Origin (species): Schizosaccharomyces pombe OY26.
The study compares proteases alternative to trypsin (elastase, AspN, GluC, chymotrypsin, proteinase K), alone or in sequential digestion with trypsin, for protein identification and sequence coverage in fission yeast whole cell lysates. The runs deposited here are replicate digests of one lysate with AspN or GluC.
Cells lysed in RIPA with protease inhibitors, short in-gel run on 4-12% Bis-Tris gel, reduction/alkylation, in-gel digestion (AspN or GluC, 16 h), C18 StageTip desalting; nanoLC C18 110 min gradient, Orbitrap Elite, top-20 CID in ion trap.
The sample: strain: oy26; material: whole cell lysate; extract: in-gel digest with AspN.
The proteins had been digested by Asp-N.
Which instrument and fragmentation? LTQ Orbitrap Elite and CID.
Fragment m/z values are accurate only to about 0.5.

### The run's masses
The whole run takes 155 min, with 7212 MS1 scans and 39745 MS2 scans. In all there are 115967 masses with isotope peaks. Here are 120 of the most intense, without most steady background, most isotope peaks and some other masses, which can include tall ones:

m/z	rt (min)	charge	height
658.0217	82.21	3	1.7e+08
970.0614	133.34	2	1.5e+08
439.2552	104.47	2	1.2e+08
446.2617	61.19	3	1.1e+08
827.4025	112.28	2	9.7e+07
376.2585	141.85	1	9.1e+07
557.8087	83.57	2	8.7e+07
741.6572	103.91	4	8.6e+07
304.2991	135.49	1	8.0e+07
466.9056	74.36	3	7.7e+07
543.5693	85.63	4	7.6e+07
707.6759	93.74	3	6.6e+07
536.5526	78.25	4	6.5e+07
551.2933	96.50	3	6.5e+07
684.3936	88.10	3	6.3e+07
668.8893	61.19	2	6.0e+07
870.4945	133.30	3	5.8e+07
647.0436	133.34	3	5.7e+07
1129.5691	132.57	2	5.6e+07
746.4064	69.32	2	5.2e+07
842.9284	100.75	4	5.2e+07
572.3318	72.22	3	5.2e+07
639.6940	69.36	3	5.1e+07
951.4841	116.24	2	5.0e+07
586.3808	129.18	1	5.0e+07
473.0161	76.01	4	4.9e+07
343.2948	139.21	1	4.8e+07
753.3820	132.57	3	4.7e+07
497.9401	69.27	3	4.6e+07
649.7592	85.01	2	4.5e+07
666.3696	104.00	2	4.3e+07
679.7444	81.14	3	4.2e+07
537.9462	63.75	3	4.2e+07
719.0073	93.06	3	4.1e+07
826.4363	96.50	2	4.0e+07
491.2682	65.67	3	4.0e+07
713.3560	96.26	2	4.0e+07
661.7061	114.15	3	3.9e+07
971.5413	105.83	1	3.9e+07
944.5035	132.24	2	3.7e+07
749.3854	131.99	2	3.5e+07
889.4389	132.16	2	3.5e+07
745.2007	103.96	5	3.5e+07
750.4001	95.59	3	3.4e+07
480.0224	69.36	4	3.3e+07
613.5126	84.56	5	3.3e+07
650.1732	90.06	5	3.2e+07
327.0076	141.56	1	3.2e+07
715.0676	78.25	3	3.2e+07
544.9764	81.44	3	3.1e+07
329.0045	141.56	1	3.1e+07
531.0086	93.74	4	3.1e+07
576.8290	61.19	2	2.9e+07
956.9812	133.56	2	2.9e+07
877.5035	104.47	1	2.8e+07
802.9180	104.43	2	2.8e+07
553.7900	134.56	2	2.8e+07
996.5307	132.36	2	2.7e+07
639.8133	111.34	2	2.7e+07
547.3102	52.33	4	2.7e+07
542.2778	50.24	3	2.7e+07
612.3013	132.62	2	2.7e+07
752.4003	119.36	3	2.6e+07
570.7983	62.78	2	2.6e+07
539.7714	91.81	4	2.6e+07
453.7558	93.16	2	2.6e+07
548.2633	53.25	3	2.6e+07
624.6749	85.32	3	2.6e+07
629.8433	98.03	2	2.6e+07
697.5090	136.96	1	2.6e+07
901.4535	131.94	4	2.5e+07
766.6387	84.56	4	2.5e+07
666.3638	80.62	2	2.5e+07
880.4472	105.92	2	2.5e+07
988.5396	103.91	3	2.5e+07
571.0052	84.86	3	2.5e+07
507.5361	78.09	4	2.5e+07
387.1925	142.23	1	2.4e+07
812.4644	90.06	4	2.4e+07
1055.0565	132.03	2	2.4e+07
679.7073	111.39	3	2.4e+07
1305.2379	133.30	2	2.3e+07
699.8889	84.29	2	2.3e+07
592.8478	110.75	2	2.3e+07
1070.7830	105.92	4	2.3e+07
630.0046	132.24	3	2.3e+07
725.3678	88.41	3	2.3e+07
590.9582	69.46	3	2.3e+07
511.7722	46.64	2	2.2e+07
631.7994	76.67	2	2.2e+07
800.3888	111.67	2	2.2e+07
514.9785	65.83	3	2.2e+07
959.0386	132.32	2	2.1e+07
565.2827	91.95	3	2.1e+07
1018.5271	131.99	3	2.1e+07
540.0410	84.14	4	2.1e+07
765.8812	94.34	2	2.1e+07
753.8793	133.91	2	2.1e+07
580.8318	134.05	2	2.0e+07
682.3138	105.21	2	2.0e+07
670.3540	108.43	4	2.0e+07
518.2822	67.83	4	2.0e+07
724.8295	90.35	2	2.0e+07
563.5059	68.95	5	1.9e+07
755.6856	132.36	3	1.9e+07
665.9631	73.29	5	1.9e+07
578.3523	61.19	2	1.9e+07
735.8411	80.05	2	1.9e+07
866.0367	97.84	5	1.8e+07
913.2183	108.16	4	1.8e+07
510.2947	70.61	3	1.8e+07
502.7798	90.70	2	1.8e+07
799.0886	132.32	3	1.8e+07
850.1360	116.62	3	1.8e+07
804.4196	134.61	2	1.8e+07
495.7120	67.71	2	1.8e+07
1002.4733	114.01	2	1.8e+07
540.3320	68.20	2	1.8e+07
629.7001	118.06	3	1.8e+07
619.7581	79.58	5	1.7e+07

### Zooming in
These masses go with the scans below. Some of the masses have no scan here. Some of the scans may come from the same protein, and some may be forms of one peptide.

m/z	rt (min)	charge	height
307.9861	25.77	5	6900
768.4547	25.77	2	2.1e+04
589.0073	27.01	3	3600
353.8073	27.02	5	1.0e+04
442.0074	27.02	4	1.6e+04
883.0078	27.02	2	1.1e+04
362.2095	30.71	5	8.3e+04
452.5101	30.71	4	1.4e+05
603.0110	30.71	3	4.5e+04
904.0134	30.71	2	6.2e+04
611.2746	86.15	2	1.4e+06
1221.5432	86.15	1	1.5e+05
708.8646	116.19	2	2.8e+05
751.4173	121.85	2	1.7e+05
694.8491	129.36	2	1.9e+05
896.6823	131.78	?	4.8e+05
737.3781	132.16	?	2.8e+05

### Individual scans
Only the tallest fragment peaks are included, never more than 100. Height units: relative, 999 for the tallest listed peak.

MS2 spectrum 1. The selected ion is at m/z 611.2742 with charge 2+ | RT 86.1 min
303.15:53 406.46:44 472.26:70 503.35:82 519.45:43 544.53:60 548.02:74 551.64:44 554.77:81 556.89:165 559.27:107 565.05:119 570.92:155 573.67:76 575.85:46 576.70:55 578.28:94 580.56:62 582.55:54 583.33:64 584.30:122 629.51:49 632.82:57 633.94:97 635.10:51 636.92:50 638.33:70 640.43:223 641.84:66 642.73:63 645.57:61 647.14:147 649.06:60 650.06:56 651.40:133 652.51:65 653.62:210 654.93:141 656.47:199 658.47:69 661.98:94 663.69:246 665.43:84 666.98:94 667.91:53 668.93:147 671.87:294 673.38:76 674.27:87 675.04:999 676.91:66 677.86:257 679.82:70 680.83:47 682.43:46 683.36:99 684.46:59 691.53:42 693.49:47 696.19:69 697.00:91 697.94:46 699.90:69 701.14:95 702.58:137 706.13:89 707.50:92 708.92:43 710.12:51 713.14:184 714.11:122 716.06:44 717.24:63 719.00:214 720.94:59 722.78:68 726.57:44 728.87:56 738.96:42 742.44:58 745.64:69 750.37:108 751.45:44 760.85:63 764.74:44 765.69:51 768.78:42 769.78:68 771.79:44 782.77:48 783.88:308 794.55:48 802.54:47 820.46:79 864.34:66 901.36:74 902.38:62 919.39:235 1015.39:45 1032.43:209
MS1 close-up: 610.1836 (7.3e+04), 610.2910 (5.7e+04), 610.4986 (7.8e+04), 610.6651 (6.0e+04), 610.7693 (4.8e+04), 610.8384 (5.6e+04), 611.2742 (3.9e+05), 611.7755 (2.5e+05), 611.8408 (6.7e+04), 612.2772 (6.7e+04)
Candidate peptides: {"DELNSC(cam)TVLNG": "99%"}
Source protein: Cell wall protein ecm33 (ecm33, O13960)
Fragment assignments: 919.39 b8 | 1032.43 b9 | 750.37 y7 | 559.27 b5 | 503.35 y5 | 901.36 b8-H2O | 472.26 b4 | 864.34 y8 | 303.15 y3 | 751.45 y7 iso1

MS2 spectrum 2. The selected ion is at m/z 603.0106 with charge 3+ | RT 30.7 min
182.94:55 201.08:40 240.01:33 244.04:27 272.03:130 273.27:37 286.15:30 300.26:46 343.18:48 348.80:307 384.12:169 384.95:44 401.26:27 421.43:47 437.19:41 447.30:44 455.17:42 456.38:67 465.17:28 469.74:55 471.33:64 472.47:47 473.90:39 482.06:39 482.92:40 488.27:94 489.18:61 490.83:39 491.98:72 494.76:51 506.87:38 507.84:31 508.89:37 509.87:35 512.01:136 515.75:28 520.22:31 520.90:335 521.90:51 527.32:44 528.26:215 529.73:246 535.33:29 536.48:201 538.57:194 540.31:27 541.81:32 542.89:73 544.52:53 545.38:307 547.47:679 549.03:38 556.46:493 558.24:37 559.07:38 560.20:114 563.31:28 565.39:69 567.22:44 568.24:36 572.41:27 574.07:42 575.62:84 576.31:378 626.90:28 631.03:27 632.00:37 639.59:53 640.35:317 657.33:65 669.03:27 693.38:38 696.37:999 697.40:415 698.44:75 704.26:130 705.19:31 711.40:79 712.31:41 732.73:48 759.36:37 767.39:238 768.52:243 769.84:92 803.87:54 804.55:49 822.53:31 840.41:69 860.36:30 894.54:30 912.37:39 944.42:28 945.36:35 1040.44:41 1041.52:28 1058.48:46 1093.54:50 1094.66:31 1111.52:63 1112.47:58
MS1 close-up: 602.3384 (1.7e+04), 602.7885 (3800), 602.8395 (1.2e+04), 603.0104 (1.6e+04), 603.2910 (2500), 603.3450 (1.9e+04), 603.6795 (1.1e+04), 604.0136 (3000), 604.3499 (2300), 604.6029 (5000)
Candidate peptides: {"(ac)-SAAEKKPASKAPAGKAPR": "99%"}
Source protein: Histone H2B-alpha (htb1, P04913)
Fragment assignments: 696.37 y7 | 547.47 b11-H2O 2+ | 556.46 b11 2+ | 697.40 y7 iso1 | 576.31 y12 2+ | 520.90 b10 2+ | 640.35 b13 2+ or y13 2+ | 348.80 y7 2+ | 768.52 y15 2+ or b16 2+ | 767.39 y8 | 528.26 y5 | 536.48 y16 3+ | 704.26 y14 2+ | 272.03 b3 or y2 | 560.20 y17 3+ | 657.33 b6 | 471.33 y4 | 1111.52 b11 | 803.87 y16 2+ | 343.18 y3 | 1040.44 b10 | 201.08 b2 | 912.37 b9 | 1041.52 b10 iso1 | 244.04 a3

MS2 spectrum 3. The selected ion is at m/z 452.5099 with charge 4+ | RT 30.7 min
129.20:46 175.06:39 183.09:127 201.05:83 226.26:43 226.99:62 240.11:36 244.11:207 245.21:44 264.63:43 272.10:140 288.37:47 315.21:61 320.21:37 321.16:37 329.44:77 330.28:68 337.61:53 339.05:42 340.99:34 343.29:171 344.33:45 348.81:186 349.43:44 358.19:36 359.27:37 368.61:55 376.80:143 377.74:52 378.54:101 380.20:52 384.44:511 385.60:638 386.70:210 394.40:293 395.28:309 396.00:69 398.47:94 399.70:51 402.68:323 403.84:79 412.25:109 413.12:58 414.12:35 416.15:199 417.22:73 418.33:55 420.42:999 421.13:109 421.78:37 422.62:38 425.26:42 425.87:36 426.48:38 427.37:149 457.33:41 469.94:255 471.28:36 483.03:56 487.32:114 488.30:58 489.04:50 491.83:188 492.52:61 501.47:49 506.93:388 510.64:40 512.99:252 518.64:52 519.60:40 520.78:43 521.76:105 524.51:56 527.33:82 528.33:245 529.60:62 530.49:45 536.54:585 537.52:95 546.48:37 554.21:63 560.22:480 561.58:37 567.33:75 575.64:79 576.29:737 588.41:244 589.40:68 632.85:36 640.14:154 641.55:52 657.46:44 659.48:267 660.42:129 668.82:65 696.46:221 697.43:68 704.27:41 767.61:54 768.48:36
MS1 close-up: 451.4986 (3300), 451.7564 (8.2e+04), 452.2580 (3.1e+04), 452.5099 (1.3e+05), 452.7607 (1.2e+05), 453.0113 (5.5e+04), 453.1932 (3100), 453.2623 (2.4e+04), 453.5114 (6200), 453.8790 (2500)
Same neutral mass as scan 2, at another charge and at about the same time. Shared peaks include scan 2's y4, y5, y7, y7 2+, y8, y12 2+, y16 3+ and y17 3+.
Candidate peptides: {"(ac)-SAAEKKPASKAPAGKAPR": "99%"}
Source protein: Histone H2B-alpha (htb1, P04913)
Fragment assignments: 576.29 y12 2+ | 536.54 y16 3+ | 384.44 y12 3+ or y8 2+ | 560.22 y17 3+ | 469.94 y14 3+ | 512.99 y15 3+ or b16 3+ | 528.33 y5 | 696.46 y7 | 244.11 a3 | 491.83 y10 2+ | 348.81 y7 2+ | 343.29 y3 | 640.14 y13 2+ | 427.37 b13 3+ or y13 3+ | 272.10 y2 or b3 | 183.09 b2-H2O | 201.05 b2 | 527.33 y11 2+ | 697.43 y7 iso1 | 767.61 y8 | 657.46 b6 | 175.06 y1 | 471.28 y4

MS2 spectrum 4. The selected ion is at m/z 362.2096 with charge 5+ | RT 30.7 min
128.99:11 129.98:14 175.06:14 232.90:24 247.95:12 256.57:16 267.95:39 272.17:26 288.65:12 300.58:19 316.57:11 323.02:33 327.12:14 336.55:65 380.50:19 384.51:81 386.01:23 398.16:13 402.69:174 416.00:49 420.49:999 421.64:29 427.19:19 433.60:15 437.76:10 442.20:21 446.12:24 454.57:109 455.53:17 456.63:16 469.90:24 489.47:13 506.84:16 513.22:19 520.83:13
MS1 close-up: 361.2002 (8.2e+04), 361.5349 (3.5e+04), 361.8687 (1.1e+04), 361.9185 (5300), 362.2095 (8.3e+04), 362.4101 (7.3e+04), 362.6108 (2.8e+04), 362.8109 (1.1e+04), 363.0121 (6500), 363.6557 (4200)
Candidate peptides: {"(ac)-SAAEKKPASKAPAGKAPR": "90%"}
Source protein: Histone H2B-alpha (htb1, P04913)
Fragment assignments: 384.51 y12 3+ or y8 2+ | 469.90 y14 3+

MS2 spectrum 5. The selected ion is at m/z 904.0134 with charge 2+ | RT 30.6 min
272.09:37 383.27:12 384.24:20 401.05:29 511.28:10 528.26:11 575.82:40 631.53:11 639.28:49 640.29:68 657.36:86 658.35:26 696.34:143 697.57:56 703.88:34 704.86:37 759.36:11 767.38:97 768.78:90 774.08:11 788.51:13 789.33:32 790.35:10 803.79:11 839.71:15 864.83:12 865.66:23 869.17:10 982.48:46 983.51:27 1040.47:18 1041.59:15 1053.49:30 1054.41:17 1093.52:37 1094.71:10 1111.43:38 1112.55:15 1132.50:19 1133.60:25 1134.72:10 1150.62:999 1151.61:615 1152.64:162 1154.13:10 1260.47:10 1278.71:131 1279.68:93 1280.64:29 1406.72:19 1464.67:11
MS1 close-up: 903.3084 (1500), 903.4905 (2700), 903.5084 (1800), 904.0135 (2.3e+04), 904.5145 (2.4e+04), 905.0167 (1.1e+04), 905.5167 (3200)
Same neutral mass as scan 3, at another charge and at about the same time. Recurring here: scan 3's b6, y5, y7, y8 and y12 2+.
Candidate peptides: {"(ac)-SAAEKKPASKAPAGKAPR": "99%"}
Source protein: Histone H2B-alpha (htb1, P04913)
Fragment assignments: 1150.62 y12 | 1151.61 y12 iso1 | 696.34 y7 | 1278.71 y13 | 767.38 y8 | 1279.68 b13 | 768.78 y15 2+ or b16 2+ | 657.36 b6 | 640.29 b6-NH3 | 639.28 b6-H2O | 982.48 y10 | 575.82 y12 2+ | 1111.43 b11 | 1093.52 b11-H2O | 703.88 y14 2+ | 1053.49 y11 | 1280.64 b13 iso1 | 401.05 b4 | 983.51 y10 iso1 | 658.35 b6 iso1 | 1133.60 y12-NH3 | 1040.47 b10 | 1054.41 y11 iso1 | 1112.55 b11 iso1 | 528.26 y5 | 1134.72 y12-NH3 iso1 | 1094.71 b11-H2O iso1

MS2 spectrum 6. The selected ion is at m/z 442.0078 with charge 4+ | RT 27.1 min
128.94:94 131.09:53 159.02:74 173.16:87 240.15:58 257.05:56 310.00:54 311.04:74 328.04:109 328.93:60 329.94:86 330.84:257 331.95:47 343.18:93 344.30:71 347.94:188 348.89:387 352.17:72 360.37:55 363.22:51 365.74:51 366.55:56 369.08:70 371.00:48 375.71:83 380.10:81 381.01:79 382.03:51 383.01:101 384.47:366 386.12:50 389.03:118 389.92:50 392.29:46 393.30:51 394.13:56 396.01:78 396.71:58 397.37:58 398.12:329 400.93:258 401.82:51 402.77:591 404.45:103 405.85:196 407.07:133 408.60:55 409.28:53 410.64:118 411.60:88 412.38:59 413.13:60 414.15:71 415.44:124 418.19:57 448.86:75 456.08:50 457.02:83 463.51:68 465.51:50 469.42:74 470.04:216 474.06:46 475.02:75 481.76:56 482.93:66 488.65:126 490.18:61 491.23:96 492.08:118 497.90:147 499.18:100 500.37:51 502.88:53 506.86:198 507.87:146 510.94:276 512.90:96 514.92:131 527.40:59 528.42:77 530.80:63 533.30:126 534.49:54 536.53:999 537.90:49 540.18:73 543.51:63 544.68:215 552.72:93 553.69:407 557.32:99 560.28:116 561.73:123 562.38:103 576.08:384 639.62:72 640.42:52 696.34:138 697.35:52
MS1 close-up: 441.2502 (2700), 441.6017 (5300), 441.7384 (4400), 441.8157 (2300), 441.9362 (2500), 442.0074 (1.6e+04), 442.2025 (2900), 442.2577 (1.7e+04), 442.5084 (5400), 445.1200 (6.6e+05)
Against scan 2, this peptide measures about 42.01 Da lighter. The peaks in common include that scan's y3, y5, y7, y7 2+, y12 2+ and y16 3+. Moved by the same mass: that scan's b2 to 159.02.
Candidate peptides: {"SAAEKKPASKAPAGKAPR": "99%"}
Source protein: Histone H2B-alpha (htb1, P04913)
Fragment assignments: 536.53 y16 3+ | 348.89 y7 2+ | 576.08 y12 2+ | 384.47 y12 3+ or y8 2+ | 696.34 y7 | 492.08 y10 2+ | 343.18 y3 | 528.42 y5 | 159.02 b2 | 697.35 y7 iso1

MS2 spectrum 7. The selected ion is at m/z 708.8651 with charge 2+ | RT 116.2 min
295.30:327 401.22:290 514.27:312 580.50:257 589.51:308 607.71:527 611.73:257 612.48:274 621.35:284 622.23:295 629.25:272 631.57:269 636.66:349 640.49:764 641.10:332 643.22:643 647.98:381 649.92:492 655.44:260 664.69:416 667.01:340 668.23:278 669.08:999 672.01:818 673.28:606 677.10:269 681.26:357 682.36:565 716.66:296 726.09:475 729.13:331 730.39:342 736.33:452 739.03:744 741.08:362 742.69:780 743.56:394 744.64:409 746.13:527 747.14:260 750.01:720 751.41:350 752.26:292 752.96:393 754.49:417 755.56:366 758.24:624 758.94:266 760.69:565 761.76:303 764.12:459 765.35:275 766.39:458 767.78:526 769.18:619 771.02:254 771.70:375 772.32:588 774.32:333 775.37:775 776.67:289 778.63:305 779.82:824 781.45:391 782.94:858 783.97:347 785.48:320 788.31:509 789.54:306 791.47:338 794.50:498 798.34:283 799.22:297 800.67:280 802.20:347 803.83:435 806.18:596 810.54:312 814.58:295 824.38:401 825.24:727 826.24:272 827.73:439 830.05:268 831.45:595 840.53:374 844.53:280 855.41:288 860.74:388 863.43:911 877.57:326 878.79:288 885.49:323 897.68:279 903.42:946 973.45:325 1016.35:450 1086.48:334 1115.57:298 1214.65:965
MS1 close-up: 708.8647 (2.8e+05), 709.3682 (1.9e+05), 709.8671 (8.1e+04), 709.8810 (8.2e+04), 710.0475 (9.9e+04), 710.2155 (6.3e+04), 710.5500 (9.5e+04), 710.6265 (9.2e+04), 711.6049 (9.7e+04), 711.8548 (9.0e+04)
Candidate peptides: {"DSVVIDDTQLQAI": "90%"}
Source protein: Cell wall protein ecm33 (ecm33, O13960)
Fragment assignments: 1214.65 y11 | 903.42 y8 | 673.28 y6 | 788.31 y7 | 1016.35 y9 | 1086.48 b10 | 973.45 b9 | 514.27 b5 | 1115.57 y10 | 401.22 b4 | 629.25 b6 | 655.44 y6-H2O

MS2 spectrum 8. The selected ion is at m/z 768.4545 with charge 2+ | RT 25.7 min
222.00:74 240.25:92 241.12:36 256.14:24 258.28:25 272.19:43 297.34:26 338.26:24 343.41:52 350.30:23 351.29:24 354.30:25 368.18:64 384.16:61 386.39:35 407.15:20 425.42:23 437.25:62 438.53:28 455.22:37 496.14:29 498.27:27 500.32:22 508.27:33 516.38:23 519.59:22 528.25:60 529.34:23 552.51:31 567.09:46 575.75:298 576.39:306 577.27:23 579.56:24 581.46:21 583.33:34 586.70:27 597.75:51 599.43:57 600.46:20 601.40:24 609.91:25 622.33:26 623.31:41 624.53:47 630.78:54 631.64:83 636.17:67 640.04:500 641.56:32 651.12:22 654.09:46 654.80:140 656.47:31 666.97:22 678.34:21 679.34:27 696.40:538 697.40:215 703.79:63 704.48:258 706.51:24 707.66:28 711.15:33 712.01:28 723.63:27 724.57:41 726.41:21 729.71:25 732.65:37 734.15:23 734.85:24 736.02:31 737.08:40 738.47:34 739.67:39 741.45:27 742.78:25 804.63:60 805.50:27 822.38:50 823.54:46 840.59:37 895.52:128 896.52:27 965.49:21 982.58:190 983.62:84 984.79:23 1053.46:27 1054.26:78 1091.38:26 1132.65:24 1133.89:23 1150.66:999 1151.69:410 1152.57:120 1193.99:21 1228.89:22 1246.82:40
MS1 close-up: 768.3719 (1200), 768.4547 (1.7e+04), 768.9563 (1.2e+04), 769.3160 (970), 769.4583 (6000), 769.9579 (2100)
Compared with scan 6, this peptide measures about 229.11 Da lighter. The peaks in common include that scan's y5, y7 and y12 2+.
Candidate peptides: {"EKKPASKAPAGKAPR": "99%"}
Source protein: Histone H2B-alpha (htb1, P04913)
Fragment assignments: 1150.66 y12 | 696.40 y7 | 640.04 y13 2+ | 1151.69 y12 iso1 | 575.75 y12 2+ | 697.40 y7 iso1 | 982.58 y10 | 895.52 y9 | 240.25 b2-H2O | 983.62 y10 iso1 | 368.18 b3-H2O | 528.25 y5 | 599.43 y6 | 822.38 b8-H2O | 272.19 y2 | 623.31 b6-H2O | 896.52 y9 iso1 | 679.34 y7-NH3 | 1132.65 y12-H2O | 529.34 y5 iso1 | 965.49 y10-NH3 | 600.46 y6 iso1

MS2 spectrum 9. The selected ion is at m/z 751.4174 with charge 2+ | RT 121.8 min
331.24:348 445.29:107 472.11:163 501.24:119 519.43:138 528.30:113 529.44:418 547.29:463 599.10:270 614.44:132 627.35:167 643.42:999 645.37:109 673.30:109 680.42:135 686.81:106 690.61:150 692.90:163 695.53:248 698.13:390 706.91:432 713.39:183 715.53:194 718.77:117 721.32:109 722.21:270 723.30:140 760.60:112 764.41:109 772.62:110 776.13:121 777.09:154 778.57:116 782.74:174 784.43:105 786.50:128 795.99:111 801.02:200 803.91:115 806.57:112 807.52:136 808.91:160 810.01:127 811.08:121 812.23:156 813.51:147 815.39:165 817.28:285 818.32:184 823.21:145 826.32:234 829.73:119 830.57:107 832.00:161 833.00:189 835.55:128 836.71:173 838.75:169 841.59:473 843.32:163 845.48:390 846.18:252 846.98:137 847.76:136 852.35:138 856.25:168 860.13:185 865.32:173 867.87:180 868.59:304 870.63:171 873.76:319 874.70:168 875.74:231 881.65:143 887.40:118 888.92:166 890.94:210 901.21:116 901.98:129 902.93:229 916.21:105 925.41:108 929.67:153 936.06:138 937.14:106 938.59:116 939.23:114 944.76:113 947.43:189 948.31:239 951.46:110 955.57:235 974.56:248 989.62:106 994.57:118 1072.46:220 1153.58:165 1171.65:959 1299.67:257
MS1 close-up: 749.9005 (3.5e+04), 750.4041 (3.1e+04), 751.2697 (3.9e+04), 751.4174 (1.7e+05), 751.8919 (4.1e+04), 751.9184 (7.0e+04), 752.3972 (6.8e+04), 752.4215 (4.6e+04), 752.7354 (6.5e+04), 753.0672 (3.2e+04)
Candidate peptides: {"DTPDVVNFALVKLA": "99%"}
Source protein: V-type proton ATPase subunit H (vma13, O14265)
Fragment assignments: 643.42 y12 2+ | 1171.65 b11 | 706.91 b13 2+ | 331.24 y3 | 1299.67 b12 | 974.56 y9 | 1072.46 b10 | 627.35 b6 | 1153.58 b11-H2O | 614.44 y6 | 528.30 b5

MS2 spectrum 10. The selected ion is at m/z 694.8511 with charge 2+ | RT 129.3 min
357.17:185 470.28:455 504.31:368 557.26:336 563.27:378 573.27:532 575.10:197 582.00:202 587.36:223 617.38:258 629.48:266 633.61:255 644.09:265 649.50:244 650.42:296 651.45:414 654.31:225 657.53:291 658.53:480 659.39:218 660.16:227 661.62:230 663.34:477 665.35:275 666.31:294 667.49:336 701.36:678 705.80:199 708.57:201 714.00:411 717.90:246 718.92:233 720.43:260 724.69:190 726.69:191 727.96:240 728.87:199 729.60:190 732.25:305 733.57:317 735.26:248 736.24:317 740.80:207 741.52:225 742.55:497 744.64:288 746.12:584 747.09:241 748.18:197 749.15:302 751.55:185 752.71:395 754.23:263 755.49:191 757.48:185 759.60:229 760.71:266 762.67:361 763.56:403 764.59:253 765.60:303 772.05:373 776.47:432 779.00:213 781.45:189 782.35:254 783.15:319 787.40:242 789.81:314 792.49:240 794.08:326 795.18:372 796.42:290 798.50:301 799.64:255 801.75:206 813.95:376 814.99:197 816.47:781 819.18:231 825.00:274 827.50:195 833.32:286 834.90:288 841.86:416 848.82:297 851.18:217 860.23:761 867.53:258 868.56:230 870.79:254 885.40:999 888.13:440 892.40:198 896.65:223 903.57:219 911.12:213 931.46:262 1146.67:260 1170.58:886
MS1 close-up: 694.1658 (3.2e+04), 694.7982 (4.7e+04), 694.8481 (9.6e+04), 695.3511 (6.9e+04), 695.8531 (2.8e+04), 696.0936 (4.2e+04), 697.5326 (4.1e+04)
Candidate peptides: {"DDTQLQAIDGISL": "90%"}
Source protein: Cell wall protein ecm33 (ecm33, O13960)
Fragment assignments: 885.40 b8 | 1170.58 b11 | 816.47 y8 | 701.36 b6 | 573.27 b5 | 504.31 y5 | 617.38 y6

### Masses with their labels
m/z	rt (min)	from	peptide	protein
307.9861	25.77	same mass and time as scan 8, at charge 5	EKKPASKAPAGKAPR	htb1
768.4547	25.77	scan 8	EKKPASKAPAGKAPR	htb1
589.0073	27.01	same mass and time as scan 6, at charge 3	SAAEKKPASKAPAGKAPR	htb1
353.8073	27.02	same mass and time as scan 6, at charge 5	SAAEKKPASKAPAGKAPR	htb1
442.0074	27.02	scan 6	SAAEKKPASKAPAGKAPR	htb1
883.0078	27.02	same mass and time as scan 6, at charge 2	SAAEKKPASKAPAGKAPR	htb1
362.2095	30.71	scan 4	(ac)-SAAEKKPASKAPAGKAPR	htb1
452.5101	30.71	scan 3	(ac)-SAAEKKPASKAPAGKAPR	htb1
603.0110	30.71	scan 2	(ac)-SAAEKKPASKAPAGKAPR	htb1
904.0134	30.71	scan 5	(ac)-SAAEKKPASKAPAGKAPR	htb1
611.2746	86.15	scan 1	DELNSC(cam)TVLNG	ecm33
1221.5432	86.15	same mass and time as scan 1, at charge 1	DELNSC(cam)TVLNG	ecm33
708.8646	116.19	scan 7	DSVVIDDTQLQAI	ecm33
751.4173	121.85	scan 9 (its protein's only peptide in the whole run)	DTPDVVNFALVKLA	vma13 (rests on one peptide)
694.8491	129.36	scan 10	DDTQLQAIDGISL	ecm33
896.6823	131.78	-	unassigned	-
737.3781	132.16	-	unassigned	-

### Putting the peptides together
- Scans 1, 7 and 10: 3 peptides of Cell wall protein ecm33 (ecm33, O13960). These scans cover residues 37-47 and 140-157 of its 421 residues.
- Scans 2, 3, 4, 5, 6 and 8: 2 peptides of Histone H2B-alpha (htb1, P04913). These scans cover residues 2-19 of its 126 residues.